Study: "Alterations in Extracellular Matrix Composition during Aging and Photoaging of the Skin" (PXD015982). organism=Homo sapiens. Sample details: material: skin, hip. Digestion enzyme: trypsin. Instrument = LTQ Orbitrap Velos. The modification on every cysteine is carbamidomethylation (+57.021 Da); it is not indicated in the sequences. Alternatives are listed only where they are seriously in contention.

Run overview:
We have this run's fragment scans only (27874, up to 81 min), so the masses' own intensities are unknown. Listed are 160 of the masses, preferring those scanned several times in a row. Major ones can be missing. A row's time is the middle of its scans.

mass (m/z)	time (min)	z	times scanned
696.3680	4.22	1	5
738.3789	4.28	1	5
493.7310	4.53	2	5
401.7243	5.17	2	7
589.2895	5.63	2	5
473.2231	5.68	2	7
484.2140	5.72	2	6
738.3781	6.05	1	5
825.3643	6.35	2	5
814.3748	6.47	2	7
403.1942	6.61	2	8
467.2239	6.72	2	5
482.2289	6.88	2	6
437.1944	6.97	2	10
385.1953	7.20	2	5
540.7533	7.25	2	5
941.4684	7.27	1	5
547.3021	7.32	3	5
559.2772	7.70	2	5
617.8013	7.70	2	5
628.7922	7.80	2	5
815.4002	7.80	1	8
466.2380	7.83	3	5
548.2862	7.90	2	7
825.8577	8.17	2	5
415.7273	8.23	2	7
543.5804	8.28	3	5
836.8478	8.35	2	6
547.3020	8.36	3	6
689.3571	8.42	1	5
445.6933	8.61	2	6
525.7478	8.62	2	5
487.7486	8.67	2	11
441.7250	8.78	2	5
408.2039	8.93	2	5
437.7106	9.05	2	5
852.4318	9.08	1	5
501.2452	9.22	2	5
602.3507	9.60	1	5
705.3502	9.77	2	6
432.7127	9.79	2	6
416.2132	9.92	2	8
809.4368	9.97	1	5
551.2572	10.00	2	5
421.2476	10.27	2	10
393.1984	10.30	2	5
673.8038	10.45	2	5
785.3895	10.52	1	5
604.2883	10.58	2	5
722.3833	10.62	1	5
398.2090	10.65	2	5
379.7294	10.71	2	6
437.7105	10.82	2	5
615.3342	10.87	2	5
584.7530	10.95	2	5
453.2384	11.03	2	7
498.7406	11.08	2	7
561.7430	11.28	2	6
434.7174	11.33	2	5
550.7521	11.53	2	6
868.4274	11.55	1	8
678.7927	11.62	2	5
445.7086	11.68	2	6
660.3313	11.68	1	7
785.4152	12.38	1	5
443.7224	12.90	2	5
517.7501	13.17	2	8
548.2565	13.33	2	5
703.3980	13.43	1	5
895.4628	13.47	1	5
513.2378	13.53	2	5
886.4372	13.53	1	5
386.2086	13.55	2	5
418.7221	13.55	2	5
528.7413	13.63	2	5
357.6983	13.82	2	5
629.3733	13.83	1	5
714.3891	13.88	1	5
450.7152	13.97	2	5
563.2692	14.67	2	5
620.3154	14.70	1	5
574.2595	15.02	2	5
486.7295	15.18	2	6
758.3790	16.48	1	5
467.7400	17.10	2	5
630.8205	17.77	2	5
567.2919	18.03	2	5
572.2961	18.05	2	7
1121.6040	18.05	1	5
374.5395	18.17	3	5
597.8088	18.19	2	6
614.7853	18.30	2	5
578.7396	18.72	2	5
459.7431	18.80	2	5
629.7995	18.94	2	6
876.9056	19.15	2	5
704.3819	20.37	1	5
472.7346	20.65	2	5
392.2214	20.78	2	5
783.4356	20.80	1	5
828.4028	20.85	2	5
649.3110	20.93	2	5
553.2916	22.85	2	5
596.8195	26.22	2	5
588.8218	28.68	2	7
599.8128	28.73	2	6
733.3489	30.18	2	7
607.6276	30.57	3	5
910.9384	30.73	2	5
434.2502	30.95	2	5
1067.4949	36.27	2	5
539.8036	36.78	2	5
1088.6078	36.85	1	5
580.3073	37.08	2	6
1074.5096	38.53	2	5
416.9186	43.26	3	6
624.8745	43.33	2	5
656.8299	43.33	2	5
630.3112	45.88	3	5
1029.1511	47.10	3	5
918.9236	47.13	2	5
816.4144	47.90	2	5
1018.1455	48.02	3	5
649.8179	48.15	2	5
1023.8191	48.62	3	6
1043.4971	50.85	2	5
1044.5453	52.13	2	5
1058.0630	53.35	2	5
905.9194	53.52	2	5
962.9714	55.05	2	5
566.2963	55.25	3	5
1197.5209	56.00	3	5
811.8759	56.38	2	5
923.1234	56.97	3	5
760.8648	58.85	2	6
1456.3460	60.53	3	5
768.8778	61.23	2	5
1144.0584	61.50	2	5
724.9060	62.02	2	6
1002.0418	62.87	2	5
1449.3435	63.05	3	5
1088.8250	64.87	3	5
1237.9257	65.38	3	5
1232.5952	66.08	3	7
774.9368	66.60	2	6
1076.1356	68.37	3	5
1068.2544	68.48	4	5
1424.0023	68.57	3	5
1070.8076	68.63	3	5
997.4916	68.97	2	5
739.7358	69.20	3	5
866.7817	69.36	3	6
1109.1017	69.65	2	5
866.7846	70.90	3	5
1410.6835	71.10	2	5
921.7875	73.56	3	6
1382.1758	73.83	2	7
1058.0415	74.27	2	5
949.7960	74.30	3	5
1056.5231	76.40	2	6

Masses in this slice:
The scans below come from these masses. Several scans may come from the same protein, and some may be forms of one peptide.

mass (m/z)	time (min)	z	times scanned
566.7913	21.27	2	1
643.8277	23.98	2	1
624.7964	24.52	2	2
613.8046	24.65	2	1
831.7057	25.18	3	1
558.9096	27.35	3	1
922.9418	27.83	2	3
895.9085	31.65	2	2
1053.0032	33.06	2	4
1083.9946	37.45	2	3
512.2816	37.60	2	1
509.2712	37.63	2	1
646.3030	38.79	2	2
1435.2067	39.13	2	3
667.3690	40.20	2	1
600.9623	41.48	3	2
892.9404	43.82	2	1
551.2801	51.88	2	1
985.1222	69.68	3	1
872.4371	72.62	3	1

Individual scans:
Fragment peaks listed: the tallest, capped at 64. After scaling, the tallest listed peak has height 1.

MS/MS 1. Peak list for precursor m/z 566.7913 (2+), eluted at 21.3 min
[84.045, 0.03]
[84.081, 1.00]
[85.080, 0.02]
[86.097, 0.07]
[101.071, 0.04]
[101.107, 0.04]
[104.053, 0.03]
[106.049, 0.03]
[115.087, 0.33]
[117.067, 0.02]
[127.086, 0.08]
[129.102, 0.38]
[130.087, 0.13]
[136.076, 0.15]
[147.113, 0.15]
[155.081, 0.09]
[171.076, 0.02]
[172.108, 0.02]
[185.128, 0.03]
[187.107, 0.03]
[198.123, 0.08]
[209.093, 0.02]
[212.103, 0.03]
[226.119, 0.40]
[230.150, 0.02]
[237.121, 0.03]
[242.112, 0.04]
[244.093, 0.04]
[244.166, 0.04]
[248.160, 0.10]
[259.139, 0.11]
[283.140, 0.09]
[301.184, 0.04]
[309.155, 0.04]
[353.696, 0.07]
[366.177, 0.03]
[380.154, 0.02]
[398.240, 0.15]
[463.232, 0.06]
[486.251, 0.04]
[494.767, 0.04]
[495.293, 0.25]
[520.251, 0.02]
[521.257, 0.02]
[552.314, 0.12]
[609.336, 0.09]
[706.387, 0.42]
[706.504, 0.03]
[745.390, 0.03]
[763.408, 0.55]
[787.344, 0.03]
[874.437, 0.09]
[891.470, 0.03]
Candidates:
#1 SGPQGPGGPPGPK, 0.99
Source protein: Collagen alpha-1(I) chain (COL1A1, P02452)
Identified fragments:
  84.081 immonium K-NH3
  763.408 y9
  706.387 y8
  129.102 y1-H2O
  495.293 y5
  147.113 y1
  398.240 y4
  130.087 y1-NH3
  552.314 y6
  283.140 int. GPQ
  874.437 y10-NH3
  609.336 y7
  353.696 y8²⁺
  463.232 int. PGGPPG
  494.767 y11²⁺
  486.251 y11-NH3²⁺
  101.071 immonium Q
  101.107 immonium K
  242.112 b3
  309.155 int. PGGP
  301.184 y3
  244.166 y2
  84.045 immonium Q-NH3
  891.470 y10
  212.103 int. GPG
  117.067 a2

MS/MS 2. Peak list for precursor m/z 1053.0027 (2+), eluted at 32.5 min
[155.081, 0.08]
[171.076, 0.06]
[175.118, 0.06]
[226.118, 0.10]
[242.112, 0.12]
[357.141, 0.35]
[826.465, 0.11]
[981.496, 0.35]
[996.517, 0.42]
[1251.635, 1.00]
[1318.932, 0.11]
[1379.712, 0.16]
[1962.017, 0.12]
Candidates:
#1 GSP[+15.9949]GADGPAGAPGTP[+15.9949]GPQGIAGQR, 0.30
Source protein: Collagen alpha-1(I) chain (COL1A1, P02452), if the peptide is right
Identified fragments:
  1251.635 y13
  996.517 y10
  357.141 int. P[+15.9949]GAD
  242.112 int. P[+15.9949]GA
  226.118 int. PQ
  155.081 int. GP
  175.118 y1
  171.076 int. P[+15.9949]G

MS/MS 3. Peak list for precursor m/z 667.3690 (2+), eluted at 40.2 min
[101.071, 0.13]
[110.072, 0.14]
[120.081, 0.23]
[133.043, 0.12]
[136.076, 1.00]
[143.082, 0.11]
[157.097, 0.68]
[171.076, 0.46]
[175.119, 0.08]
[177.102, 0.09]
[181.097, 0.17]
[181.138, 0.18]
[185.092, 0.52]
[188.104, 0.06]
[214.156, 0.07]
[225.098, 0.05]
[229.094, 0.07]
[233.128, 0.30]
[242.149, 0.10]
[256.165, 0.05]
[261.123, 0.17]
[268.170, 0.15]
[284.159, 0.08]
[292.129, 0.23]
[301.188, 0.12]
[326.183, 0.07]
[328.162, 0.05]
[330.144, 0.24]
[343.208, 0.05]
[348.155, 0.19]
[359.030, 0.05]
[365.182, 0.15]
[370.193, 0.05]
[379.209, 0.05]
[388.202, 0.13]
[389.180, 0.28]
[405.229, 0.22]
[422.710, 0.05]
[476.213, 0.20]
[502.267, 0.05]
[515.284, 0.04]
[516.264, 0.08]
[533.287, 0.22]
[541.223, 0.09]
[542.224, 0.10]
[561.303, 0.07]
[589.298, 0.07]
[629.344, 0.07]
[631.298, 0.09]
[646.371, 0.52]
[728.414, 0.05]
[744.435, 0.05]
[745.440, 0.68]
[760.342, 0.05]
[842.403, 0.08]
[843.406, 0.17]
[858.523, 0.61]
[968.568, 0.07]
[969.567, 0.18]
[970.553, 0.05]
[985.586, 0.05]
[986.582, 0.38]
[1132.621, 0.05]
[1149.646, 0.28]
Candidates:
#1 SPYQLVLQHSR[+6.0201], 0.99
Source protein: Transforming growth factor-beta-induced protein ig-h3 (TGFBI, Q15582)
Identified fragments:
  136.076 immonium Y
  745.440 y6
  157.097 a2
  858.523 y7
  185.092 b2
  646.371 y5
  986.582 y8
  233.128 int. PY-CO
  389.180 int. PYQ
  1149.646 y9
  330.144 b3-H2O
  292.129 int. YQ
  533.287 y4
  405.229 y3
  476.213 b4
  348.155 b3
  181.138 y1
  261.123 int. PY
  268.170 y2
  110.072 immonium H
  101.071 immonium Q
  388.202 y3-NH3
  242.149 int. QL
  516.264 y4-NH3
  589.298 b5
  968.568 y8-H2O
  214.156 int. QL-CO
  629.344 y5-NH3
  561.303 a5
  728.414 y6-NH3
  379.209 int. LQH
  1132.621 y9-NH3
  502.267 int. PYQL
  225.098 int. HS

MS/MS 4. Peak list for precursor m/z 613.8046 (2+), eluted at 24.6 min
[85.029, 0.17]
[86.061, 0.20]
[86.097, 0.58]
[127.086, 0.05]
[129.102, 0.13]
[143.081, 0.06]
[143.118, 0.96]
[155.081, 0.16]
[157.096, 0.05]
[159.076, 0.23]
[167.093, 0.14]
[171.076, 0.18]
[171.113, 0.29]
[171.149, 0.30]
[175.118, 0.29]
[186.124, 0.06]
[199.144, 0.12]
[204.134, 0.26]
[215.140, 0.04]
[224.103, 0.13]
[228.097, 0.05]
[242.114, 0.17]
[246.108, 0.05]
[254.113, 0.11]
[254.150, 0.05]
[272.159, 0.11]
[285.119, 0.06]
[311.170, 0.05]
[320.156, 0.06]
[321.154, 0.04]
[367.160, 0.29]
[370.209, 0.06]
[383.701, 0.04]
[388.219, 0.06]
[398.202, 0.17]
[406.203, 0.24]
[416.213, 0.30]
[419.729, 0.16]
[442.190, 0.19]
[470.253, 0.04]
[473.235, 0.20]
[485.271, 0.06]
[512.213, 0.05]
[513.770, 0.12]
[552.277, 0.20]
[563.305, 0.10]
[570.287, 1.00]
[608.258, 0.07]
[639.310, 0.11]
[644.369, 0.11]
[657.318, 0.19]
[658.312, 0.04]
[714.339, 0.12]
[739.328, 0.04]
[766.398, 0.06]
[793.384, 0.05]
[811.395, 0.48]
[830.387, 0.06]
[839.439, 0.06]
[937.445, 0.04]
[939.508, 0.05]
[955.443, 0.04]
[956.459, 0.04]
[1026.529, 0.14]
Candidates:
#1 GLTGSPGSPGPDGK, 0.99
Source protein: Collagen alpha-1(I) chain (COL1A1, P02452)
Identified fragments:
  570.287 b7
  143.118 a2
  86.097 immonium L/I
  811.395 b10
  416.213 b5
  171.113 b2
  367.160 int. PGPD
  204.134 y2
  406.203 y9²⁺
  159.076 int. TG
  552.277 b7-H2O
  473.235 y5
  657.318 b8
  398.202 b5-H2O
  242.114 int. GSP
  155.081 int. PG
  224.103 int. GSP-H2O
  129.102 y1-H2O
  714.339 y8
  272.159 b3
  639.310 b8-H2O
  320.156 y7-H2O²⁺
  186.124 y2-H2O
  388.219 a5
  254.150 b3-H2O
  793.384 b10-H2O
  127.086 int. PG-CO
  311.170 b4-H2O
  228.097 int. TGS-H2O
  246.108 int. TGS
  955.443 y11
  937.445 y11-H2O
  215.140 int. LT

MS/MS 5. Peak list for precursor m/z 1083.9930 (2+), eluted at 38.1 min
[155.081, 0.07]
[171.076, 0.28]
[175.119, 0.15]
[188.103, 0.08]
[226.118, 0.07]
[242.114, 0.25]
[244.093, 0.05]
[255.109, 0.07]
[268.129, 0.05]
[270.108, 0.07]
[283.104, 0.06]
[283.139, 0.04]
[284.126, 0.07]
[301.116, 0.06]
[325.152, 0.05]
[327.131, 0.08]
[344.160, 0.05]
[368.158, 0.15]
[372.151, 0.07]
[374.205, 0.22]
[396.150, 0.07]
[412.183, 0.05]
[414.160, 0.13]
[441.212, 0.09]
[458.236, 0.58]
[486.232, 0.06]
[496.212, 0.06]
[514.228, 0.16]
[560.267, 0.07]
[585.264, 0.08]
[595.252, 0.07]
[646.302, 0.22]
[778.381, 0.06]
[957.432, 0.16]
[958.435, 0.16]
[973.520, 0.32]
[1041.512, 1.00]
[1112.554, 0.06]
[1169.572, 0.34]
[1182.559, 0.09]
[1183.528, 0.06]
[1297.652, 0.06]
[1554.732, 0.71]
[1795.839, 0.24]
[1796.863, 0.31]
Candidates:
#1 GDAGAP[+15.9949]GAP[+15.9949]GSQGAPGLQGMPGER, 0.40
Source protein: Collagen alpha-1(I) chain (COL1A1, P02452), if the peptide is right
Identified fragments:
  1041.512 y10
  1554.732 y16
  458.236 y4
  1169.572 y12
  171.076 int. P[+15.9949]G
  242.114 int. GAP[+15.9949]
  1795.839 y19
  646.302 y6
  514.228 int. P[+15.9949]GSQGA
  175.119 y1
  441.212 y4-NH3
  372.151 b5
  155.081 int. PG
  284.126 int. PGE
  226.118 int. GAP
  595.252 b8-H2O
  1112.554 y11
  283.104 b4-H2O
  301.116 b4
  244.093 b3
  412.183 int. P[+15.9949]GAP[+15.9949]G
  344.160 y3-NH3
  283.139 int. GAPG

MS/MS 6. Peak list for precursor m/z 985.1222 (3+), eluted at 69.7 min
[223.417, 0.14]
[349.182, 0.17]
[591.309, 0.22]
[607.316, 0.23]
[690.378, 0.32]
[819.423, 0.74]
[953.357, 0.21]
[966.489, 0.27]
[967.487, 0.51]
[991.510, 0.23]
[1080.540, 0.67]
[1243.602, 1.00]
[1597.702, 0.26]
Candidates:
#1 VEDENDNHPVFTEAIYNFEVLESSR, 0.90
Source protein: Desmocollin-3 (DSC3, Q14574)
Identified fragments:
  1243.602 y10
  819.423 y7
  1080.540 y9
  690.378 y6
  966.489 y8
  1597.702 b14
  591.309 y5
  953.357 b8
  349.182 y3

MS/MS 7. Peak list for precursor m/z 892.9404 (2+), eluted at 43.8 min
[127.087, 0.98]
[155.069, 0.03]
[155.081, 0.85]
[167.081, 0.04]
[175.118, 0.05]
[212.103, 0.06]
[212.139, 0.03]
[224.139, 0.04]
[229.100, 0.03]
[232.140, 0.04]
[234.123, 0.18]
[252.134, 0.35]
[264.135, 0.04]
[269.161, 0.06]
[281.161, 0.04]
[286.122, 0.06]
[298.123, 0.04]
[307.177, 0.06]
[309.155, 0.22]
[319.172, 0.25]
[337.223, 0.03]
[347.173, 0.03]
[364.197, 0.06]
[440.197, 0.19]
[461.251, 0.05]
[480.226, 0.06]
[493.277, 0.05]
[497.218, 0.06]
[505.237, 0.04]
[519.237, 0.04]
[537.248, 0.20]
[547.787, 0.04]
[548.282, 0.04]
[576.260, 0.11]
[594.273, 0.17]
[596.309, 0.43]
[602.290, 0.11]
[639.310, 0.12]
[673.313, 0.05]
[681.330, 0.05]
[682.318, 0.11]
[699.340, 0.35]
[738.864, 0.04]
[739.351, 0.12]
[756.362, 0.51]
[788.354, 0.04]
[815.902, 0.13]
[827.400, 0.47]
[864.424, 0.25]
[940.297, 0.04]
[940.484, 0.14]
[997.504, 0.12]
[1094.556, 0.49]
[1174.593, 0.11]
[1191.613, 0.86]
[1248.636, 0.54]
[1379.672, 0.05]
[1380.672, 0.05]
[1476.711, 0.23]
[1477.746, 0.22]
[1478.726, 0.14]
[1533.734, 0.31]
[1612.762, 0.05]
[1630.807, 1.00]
Candidates:
#1 GPPGPMGPPGLAGPPGESGR, 0.99
Source protein: Collagen alpha-1(I) chain (COL1A1, P02452)
Identified fragments:
  1630.807 y18
  127.087 a2
  1191.613 y13
  155.081 b2
  1248.636 y14
  756.362 y8
  1094.556 y12
  827.400 y9
  596.309 y13²⁺
  699.340 y7
  252.134 b3
  1533.734 y17
  319.172 y3
  864.424 y19²⁺
  1476.711 y16
  309.155 b4
  537.248 b6
  440.197 int. PGPMG
  234.123 b3-H2O
  594.273 b7
  940.484 y10
  815.902 y18²⁺
  997.504 y11
  1174.593 y13-NH3
  682.318 y7-NH3
  602.290 y6
  576.260 b7-H2O
  480.226 int. PPGPM
  286.122 int. GPM
  673.313 b8-H2O
  1380.672 y15 iso1
  681.330 y7-H2O
  175.118 y1
  1379.672 y15
  493.277 int. PPGLAG
  505.237 y5
  738.864 y16²⁺
  519.237 b6-H2O
  547.787 y12²⁺
  281.161 a4
  224.139 a3
  232.140 y2
  229.100 int. PM

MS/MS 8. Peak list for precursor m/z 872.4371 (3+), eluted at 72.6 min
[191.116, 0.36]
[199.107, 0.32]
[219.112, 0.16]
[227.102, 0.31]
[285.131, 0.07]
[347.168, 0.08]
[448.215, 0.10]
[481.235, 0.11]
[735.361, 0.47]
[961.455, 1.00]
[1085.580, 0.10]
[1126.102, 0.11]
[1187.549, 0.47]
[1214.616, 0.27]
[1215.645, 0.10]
Candidates:
#1 AFLGALLDHFEITPEPETSVTGDR, 0.90
Source protein: Collagen alpha-6(VI) chain (COL6A6, A6NMZ7)
Identified fragments:
  961.455 y9
  1187.549 y11
  735.361 y7
  191.116 a2
  199.107 int. TP
  227.102 int. PE
  1214.616 b11
  219.112 b2
  481.235 y9²⁺
  1085.580 b10
  448.215 y4
  347.168 y3

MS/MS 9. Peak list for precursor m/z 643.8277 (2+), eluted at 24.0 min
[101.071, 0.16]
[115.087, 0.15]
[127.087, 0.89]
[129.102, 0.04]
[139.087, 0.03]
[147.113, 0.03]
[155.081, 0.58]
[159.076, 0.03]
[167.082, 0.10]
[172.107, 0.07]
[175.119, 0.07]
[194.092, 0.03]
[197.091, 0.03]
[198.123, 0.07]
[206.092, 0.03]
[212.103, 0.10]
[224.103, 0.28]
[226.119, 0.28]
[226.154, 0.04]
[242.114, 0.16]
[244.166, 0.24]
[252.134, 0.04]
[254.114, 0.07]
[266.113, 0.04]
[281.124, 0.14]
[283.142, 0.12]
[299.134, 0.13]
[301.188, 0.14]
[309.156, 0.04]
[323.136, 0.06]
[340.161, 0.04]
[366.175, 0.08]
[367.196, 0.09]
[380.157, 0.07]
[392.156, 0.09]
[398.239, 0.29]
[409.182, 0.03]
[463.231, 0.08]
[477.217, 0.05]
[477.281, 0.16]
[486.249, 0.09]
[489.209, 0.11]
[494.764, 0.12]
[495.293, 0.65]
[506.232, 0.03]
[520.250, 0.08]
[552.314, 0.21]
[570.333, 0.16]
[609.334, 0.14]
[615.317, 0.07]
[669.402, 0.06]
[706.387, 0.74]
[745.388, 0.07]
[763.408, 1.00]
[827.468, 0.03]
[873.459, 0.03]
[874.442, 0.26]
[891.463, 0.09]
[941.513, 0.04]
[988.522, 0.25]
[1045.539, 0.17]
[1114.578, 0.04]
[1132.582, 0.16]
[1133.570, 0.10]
Relative to scan 1, the neutral mass is about 154.07 Da heavier. Recurring here: scan 1's y4, y5, y6, y7, y8, y9, y10 and y11²⁺.
Candidates:
#1 GPSGPQGPGGPPGPK, 0.99
Source protein: Collagen alpha-1(I) chain (COL1A1, P02452)
Identified fragments:
  763.408 y9
  127.087 a2
  706.387 y8
  495.293 y5
  155.081 b2
  398.239 y4
  224.103 b3-H2O
  226.119 int. PQ
  874.442 y10-NH3
  988.522 y11
  244.166 y2
  552.314 y6
  1045.539 y12
  101.071 immonium Q
  1132.582 y13
  242.114 b3
  301.188 y3
  609.334 y7
  281.124 b4-H2O
  299.134 b4
  494.764 y11²⁺
  283.142 int. GPQ
  212.103 int. GPG
  891.463 y10
  486.249 y11-NH3²⁺
  463.231 int. PGGPPG
  615.317 y14²⁺
  198.123 int. PQ-CO
  309.156 int. PGGP
  252.134 int. GPP
  340.161 int. GPQG
  226.154 y2-H2O
  129.102 y1-H2O
  506.232 b6-H2O
  147.113 y1

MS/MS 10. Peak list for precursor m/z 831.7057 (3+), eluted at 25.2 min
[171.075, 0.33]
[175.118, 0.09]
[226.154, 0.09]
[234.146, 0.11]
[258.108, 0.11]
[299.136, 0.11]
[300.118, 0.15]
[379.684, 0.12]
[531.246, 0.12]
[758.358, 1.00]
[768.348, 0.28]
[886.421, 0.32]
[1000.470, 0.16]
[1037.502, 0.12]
Candidates:
#1 GDAGPAGPKGEP[+15.9949]GSP[+15.9949]GENGAP[+15.9949]GQMGPR, 0.25
Source protein: Collagen alpha-1(I) chain (COL1A1, P02452), if the peptide is right
Identified fragments:
  758.358 y7
  171.075 int. P[+15.9949]G
  886.421 y9
  1000.470 y10
  300.118 int. GEP[+15.9949]
  379.684 y7²⁺
  299.136 int. P[+15.9949]GQ
  258.108 int. P[+15.9949]GS
  175.118 y1
  226.154 int. PK

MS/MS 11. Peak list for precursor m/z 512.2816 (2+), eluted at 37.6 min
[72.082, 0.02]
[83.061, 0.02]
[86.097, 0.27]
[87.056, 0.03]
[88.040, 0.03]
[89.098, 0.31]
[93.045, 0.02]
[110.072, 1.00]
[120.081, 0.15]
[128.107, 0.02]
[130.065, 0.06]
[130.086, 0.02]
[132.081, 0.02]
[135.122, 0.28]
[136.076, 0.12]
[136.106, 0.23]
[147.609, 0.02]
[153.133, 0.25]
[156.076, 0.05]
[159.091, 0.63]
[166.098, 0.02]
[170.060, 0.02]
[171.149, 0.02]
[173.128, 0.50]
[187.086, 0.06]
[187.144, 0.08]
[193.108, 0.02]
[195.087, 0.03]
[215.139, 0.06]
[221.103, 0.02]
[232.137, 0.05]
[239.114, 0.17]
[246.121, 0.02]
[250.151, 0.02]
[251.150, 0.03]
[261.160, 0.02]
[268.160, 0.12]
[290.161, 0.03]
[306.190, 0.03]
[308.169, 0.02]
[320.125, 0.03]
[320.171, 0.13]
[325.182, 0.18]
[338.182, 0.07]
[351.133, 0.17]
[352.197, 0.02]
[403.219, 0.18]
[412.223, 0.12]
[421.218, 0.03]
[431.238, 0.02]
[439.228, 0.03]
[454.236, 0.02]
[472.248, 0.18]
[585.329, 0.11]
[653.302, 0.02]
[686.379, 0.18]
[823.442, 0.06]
Candidates:
#1 SLHTLFGDK[+6.0201], 0.99
Source protein: Albumin (ALB, P02768)
Identified fragments:
  110.072 immonium H
  173.128 a2
  135.122 y1-H2O
  86.097 immonium L/I
  153.133 y1
  136.106 y1-NH3
  325.182 y3
  403.219 y7-H2O²⁺
  686.379 y6
  472.248 y4
  239.114 int. HT
  120.081 immonium F
  320.171 b3-H2O
  412.223 y7²⁺
  268.160 y2
  585.329 y5
  187.144 int. TL-CO
  338.182 b3
  215.139 int. TL
  823.442 y7
  251.150 int. LH
  421.218 b4-H2O
  88.040 immonium D
  439.228 b4
  320.125 int. FGD
  352.197 int. LHT
  454.236 y4-H2O
  261.160 int. LF
  221.103 int. HT-H2O
  250.151 y2-H2O

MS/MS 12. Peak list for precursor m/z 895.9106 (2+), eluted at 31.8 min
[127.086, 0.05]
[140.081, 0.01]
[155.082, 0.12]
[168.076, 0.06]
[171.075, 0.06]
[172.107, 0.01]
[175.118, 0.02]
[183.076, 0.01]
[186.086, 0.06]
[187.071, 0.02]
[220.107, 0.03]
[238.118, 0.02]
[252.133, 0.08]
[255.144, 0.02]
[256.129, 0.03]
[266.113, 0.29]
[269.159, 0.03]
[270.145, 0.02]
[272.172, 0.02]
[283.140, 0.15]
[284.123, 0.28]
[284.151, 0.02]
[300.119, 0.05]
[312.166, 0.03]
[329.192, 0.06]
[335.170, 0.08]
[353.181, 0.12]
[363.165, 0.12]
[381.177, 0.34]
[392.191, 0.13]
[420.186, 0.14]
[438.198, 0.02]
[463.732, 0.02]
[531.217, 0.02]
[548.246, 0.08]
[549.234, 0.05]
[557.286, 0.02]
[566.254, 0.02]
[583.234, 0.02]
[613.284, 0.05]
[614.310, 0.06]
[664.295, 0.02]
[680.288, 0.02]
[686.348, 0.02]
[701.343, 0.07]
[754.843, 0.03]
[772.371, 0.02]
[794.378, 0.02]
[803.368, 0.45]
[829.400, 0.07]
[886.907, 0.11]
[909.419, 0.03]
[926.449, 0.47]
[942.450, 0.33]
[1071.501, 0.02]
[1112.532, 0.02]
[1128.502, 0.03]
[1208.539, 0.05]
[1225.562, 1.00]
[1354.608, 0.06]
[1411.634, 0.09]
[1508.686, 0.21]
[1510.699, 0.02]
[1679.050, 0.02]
Candidates:
#1 QGPPGEP[+15.9949]GEPGASGPMGPR, 0.95
Source protein: Collagen alpha-1(I) chain (COL1A1, P02452)
Identified fragments:
  1225.562 y13
  926.449 y10
  803.368 y17²⁺
  381.177 int. PPGE
  266.113 b3-NH3
  284.123 int. PGE
  1508.686 y16
  283.140 b3
  420.186 b5-NH3
  155.082 int. GP
  363.165 b4-NH3
  886.907 parent-H2O²⁺
  1411.634 y15
  548.246 b6-H2O
  252.133 int. GPP
  701.343 y7
  829.400 y9
  168.076 b2-H2O
  614.310 y6
  1354.608 y14
  329.192 y3
  171.075 int. P[+15.9949]G
  186.086 b2
  549.234 b6-NH3
  1208.539 y13-NH3
  613.284 y13²⁺
  127.086 int. GP-CO
  300.119 int. GEP[+15.9949]
  312.166 y3-NH3
  754.843 y16²⁺
  909.419 y10-NH3
  463.732 y10²⁺
  1112.532 y12
  557.286 y5
  175.118 y1
  794.378 y17-H2O²⁺
  255.144 a3
  566.254 b6
  583.234 int. PGEP[+15.9949]GE
  772.371 y8
  187.071 int. GE
  272.172 y2

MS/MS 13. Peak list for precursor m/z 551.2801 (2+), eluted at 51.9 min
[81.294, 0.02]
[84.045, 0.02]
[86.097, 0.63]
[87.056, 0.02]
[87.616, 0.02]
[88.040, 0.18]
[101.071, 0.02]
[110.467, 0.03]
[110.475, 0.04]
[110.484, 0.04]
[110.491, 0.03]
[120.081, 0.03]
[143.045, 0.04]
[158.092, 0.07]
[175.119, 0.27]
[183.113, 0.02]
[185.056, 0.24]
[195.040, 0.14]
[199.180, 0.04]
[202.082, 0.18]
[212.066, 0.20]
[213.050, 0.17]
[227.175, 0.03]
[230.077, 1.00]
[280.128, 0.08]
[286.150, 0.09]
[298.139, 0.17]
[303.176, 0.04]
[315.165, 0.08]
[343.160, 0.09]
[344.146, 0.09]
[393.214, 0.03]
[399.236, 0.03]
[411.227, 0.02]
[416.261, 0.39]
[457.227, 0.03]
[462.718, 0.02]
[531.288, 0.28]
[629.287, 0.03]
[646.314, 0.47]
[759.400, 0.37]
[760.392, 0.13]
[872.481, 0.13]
Candidates:
#1 DNLLDDLQR, 0.99
Source protein: Desmin (DES, P17661)
Identified fragments:
  230.077 b2
  86.097 immonium L/I
  646.314 y5
  416.261 y3
  759.400 y6
  531.288 y4
  175.119 y1
  212.066 b2-H2O
  88.040 a1
  202.082 a2
  213.050 b2-NH3
  872.481 y7
  344.146 int. LDD
  286.150 y2-NH3
  343.160 b3
  315.165 a3
  158.092 y1-NH3
  303.176 y2
  199.180 int. LL-CO
  629.287 y5-NH3
  399.236 y3-NH3
  457.227 int. LLDD
  227.175 int. LL
  101.071 immonium Q
  84.045 immonium Q-NH3
  87.056 immonium N

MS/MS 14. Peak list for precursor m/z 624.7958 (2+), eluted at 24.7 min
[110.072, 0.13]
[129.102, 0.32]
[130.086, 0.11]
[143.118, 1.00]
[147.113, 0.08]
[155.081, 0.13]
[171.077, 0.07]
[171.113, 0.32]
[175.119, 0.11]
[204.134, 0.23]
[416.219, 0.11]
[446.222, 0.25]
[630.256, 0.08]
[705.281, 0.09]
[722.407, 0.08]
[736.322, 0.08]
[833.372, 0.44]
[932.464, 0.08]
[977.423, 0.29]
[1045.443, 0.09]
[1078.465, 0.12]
Candidates:
#1 GLTGSPGSPGPDGK + a sodium ion in place of a proton (+21.982 Da) (site open), 0.40
Source protein: Collagen alpha-1(I) chain (COL1A1, P02452), if the peptide is right
Identified fragments:
  143.118 a2
  833.372 y9
  171.113 b2
  129.102 y1-H2O
  977.423 y11
  204.134 y2
  155.081 int. PG
  1078.465 y12
  416.219 b5
  130.086 y1-NH3
  1045.443 b12
  736.322 y8
  147.113 y1

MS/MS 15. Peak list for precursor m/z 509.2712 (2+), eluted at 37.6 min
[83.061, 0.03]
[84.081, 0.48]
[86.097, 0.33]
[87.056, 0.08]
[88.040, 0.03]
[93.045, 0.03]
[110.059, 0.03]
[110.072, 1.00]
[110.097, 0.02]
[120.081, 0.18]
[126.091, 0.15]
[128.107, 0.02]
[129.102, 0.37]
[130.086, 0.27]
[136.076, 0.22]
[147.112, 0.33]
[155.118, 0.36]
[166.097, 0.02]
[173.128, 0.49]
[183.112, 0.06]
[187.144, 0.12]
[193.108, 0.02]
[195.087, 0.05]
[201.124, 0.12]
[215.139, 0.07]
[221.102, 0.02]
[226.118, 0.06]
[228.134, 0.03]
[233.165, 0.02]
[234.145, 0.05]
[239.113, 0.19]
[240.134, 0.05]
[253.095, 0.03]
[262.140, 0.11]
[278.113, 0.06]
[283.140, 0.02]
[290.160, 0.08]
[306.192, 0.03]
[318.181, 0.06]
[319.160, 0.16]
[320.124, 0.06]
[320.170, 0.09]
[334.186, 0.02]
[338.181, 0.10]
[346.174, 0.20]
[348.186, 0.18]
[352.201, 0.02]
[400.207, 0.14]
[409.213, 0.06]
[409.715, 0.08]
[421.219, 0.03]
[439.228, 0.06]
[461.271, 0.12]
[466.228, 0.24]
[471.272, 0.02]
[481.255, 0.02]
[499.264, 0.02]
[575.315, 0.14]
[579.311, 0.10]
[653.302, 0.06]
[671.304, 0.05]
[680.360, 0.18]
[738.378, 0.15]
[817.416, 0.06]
Against scan 11, the neutral mass is about 6.02 Da lighter. Recurring here: scan 11's b3 and b4. Moved by the same mass: that scan's y1 to 147.112, y2 to 262.140, y3 to 319.160, y4 to 466.228, y5 to 579.311.
Candidates:
#1 SLHTLFGDK, 0.99
Source protein: Albumin (ALB, P02768)
Identified fragments:
  110.072 immonium H
  173.128 a2
  84.081 immonium K-NH3
  129.102 y1-H2O
  86.097 immonium L/I
  147.112 y1
  130.086 y1-NH3
  466.228 y4
  239.113 int. HT
  120.081 immonium F
  680.360 y6
  319.160 y3
  400.207 y7-H2O²⁺
  187.144 int. TL-CO
  201.124 b2
  262.140 y2
  579.311 y5
  338.181 b3
  320.170 b3-H2O
  290.160 y5²⁺
  215.139 int. TL
  320.124 int. FGD
  409.213 y7²⁺
  183.112 b2-H2O
  817.416 y7
  439.228 b4
  318.181 int. LFG
  421.219 b4-H2O
  88.040 immonium D
  499.264 int. HTLF
  221.102 int. HT-H2O

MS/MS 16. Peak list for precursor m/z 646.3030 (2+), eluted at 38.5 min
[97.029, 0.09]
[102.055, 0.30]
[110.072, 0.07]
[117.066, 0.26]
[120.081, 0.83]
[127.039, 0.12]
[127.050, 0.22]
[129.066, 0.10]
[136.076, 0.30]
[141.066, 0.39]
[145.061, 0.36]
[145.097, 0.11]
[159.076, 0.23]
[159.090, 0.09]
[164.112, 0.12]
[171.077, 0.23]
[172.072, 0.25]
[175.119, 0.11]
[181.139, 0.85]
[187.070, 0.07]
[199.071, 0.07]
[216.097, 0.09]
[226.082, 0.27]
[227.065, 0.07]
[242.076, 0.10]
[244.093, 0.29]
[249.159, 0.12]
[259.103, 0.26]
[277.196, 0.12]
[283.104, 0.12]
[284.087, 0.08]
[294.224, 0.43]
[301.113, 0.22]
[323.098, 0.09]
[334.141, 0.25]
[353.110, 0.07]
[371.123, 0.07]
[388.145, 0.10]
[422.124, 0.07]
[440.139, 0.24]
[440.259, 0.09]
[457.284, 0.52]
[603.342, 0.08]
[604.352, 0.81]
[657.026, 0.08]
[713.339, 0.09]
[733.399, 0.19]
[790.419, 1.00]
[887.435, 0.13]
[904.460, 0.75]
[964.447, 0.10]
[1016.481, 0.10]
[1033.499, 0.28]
Candidates:
#1 SGNENGEFYLR[+6.0201], 0.99
Source protein: EGF-containing fibulin-like extracellular matrix protein 1 (EFEMP1, Q12805)
Identified fragments:
  790.419 y6
  181.139 y1
  120.081 immonium F
  604.352 y4
  904.460 y7
  457.284 y3
  294.224 y2
  145.061 b2
  102.055 immonium E
  136.076 immonium Y
  244.093 int. NE
  1033.499 y8
  226.082 int. NE-H2O
  117.066 a2
  259.103 b3
  172.072 int. GN
  334.141 int. GEF
  159.076 int. GE-CO
  301.113 int. GNE
  127.050 b2-H2O
  733.399 y5
  887.435 y7-NH3
  283.104 int. GNE-H2O
  164.112 y1-NH3
  277.196 y2-NH3
  1016.481 y8-NH3
  388.145 b4
  242.076 b3-NH3
  440.259 y3-NH3
  216.097 int. NE-CO
  371.123 b4-NH3
  187.070 int. GE

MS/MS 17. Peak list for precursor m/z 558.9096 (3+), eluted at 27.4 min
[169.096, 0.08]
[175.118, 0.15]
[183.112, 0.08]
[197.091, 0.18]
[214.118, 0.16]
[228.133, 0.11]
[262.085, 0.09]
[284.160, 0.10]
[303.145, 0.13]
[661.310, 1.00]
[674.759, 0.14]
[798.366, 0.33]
Candidates:
#1 VNLCECTHPTQCR, 0.90
Source protein: Desmocollin-3 (DSC3, Q14574)
Identified fragments:
  661.310 y5
  798.366 y6
  197.091 b2-NH3
  214.118 b2
  175.118 y1
  674.759 y10²⁺
  228.133 int. NL
  262.085 int. CT

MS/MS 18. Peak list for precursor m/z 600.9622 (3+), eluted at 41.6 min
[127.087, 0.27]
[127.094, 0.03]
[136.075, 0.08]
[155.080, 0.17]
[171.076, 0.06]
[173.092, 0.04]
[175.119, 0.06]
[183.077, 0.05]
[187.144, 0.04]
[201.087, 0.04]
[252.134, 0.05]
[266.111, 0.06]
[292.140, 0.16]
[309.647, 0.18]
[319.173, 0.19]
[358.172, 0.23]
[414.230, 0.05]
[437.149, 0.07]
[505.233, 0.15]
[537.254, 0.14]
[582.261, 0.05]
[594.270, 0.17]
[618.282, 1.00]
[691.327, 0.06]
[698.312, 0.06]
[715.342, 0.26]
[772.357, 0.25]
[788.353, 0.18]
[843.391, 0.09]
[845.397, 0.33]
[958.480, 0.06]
Against scan 7, this peptide measures about 16.00 Da heavier. Recurring here: that scan's b2, b3, b6, b7, y1, y3 and y5. Moved by the same mass: that scan's y6 to 618.282, y7 to 715.342, y8 to 772.357, y9 to 843.391.
Candidates:
#1 GPPGPMGPPGLAGPP[+15.9949]GESGR, 0.90
Source protein: Collagen alpha-1(I) chain (COL1A1, P02452)
Identified fragments:
  618.282 y6
  845.397 b10
  127.087 a2
  715.342 y7
  772.357 y8
  358.172 y7²⁺
  319.173 y3
  309.647 y6²⁺
  594.270 b7
  155.080 b2
  505.233 y5
  537.254 b6
  843.391 y9
  691.327 b8
  958.480 b11
  171.076 int. P[+15.9949]G
  698.312 y7-NH3
  175.119 y1
  252.134 b3

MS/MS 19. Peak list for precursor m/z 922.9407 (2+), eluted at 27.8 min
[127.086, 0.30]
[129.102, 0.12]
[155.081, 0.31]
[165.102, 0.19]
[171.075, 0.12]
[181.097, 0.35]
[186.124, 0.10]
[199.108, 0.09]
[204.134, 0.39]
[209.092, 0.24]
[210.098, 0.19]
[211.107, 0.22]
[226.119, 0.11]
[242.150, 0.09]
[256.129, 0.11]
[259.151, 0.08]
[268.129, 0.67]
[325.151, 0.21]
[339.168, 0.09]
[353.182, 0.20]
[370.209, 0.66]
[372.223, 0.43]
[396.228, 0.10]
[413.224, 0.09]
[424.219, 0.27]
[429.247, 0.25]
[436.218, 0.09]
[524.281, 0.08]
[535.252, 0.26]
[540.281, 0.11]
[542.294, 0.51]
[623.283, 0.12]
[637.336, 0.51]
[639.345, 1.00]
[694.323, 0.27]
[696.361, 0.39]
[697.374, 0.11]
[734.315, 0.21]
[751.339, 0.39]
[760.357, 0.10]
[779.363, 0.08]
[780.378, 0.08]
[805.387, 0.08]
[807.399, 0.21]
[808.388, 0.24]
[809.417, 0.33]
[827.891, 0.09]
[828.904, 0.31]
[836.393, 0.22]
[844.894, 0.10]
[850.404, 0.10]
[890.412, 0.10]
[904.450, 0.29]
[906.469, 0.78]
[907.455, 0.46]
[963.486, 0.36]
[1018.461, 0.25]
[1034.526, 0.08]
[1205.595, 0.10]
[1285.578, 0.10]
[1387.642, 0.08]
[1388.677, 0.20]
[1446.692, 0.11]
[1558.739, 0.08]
Candidates:
#1 VGP[+15.9949]P[+15.9949]GP[+15.9949]SGNAGPP[+15.9949]GPP[+15.9949]GPAGK, 0.65
Source protein: Collagen alpha-1(I) chain (COL1A1, P02452), if the peptide is right
Identified fragments:
  639.345 y7
  906.469 y10
  268.129 int. GPP[+15.9949]
  542.294 y6
  372.223 y4
  696.361 y8
  204.134 y2
  963.486 y11
  809.417 y9
  155.081 int. GP
  127.086 int. GP-CO
  694.323 y16-H2O²⁺
  535.252 b6-H2O
  429.247 y5
  1018.461 b12-H2O
  211.107 int. PP[+15.9949]
  836.393 y19-NH3²⁺
  325.151 int. GPP[+15.9949]G
  129.102 a2
  171.075 int. GP[+15.9949]
  226.119 int. AGP
  844.894 y19²⁺
  186.124 y2-H2O
  1205.595 y14
  1285.578 b15-H2O
  339.168 int. AGPP[+15.9949]
  436.218 int. PP[+15.9949]GPA
  242.150 a3
  1558.739 y18-NH3
  1034.526 y12
  779.363 y18-H2O²⁺
  1387.642 y16-H2O

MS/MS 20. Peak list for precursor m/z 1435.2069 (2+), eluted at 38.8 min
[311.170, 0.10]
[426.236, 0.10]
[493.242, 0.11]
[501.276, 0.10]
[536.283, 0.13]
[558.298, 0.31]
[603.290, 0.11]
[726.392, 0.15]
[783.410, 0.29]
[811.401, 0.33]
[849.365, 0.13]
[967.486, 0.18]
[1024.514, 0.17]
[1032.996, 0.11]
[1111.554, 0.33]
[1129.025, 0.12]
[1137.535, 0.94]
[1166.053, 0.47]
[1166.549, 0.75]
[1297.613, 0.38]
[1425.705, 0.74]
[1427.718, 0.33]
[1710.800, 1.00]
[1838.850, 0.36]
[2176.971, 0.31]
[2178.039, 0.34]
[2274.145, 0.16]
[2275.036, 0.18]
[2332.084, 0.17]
Candidates:
#1 GLTGPIGPP[+15.9949]GPAGAP[+15.9949]GDKGESGPSGPAGPTGAR, 0.35
Source protein: Collagen alpha-1(I) chain (COL1A1, P02452), if the peptide is right
Identified fragments:
  1710.800 y19
  1137.535 y26²⁺
  1166.549 y27²⁺ iso1
  1425.705 y16
  1166.053 y27²⁺
  1297.613 y15
  1838.850 y21
  1111.554 y13
  558.298 y6
  783.410 y9
  967.486 y11
  1024.514 y12
  726.392 y8
  1129.025 y26-NH3²⁺
  493.242 int. PP[+15.9949]GPAG
  501.276 y5
  426.236 b5
  311.170 b4-H2O

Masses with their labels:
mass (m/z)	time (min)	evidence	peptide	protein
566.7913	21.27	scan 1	SGPQGPGGPPGPK	COL1A1
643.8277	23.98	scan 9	GPSGPQGPGGPPGPK	COL1A1
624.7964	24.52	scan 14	GLTGSPGSPGPDGK and a sodium ion in place of a proton (+21.982 Da), position not fixed by the fragments (only a guess)	COL1A1, if the peptide is right
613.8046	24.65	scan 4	GLTGSPGSPGPDGK	COL1A1
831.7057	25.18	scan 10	GDAGPAGPKGEP[+15.9949]GSP[+15.9949]GENGAP[+15.9949]GQMGPR (only a guess)	COL1A1, if the peptide is right
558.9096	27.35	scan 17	VNLCECTHPTQCR	DSC3
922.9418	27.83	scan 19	VGP[+15.9949]P[+15.9949]GP[+15.9949]SGNAGPP[+15.9949]GPP[+15.9949]GPAGK (uncertain)	COL1A1, if the peptide is right
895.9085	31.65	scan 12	QGPPGEP[+15.9949]GEPGASGPMGPR	COL1A1
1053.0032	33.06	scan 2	GSP[+15.9949]GADGPAGAPGTP[+15.9949]GPQGIAGQR (only a guess)	COL1A1, if the peptide is right
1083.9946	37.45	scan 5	GDAGAP[+15.9949]GAP[+15.9949]GSQGAPGLQGMPGER (only a guess)	COL1A1, if the peptide is right
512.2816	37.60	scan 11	SLHTLFGDK[+6.0201]	ALB
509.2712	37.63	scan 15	SLHTLFGDK	ALB
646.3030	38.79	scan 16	SGNENGEFYLR[+6.0201]	EFEMP1
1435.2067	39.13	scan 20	GLTGPIGPP[+15.9949]GPAGAP[+15.9949]GDKGESGPSGPAGPTGAR (only a guess)	COL1A1, if the peptide is right
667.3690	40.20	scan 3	SPYQLVLQHSR[+6.0201]	TGFBI
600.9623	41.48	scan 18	GPPGPMGPPGLAGPP[+15.9949]GESGR	COL1A1
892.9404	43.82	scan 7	GPPGPMGPPGLAGPPGESGR	COL1A1
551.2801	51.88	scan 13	DNLLDDLQR	DES
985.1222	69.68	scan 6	VEDENDNHPVFTEAIYNFEVLESSR	DSC3
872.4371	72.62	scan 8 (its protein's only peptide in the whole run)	AFLGALLDHFEITPEPETSVTGDR	COL6A6 (rests on one peptide)

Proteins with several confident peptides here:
- Scans 1, 4, 7, 9, 12 and 18: 5 peptides of Collagen alpha-1(I) chain (COL1A1, P02452). These scans cover residues 202-220, 416-430, 539-552 and 995-1014 of its 1464 residues. Scans 2, 5, 10, 14, 19 and 20 may belong here too.
- Scans 6 and 17: 2 peptides of Desmocollin-3 (DSC3, Q14574). These scans cover residues 233-257 and 666-678 of its 896 residues.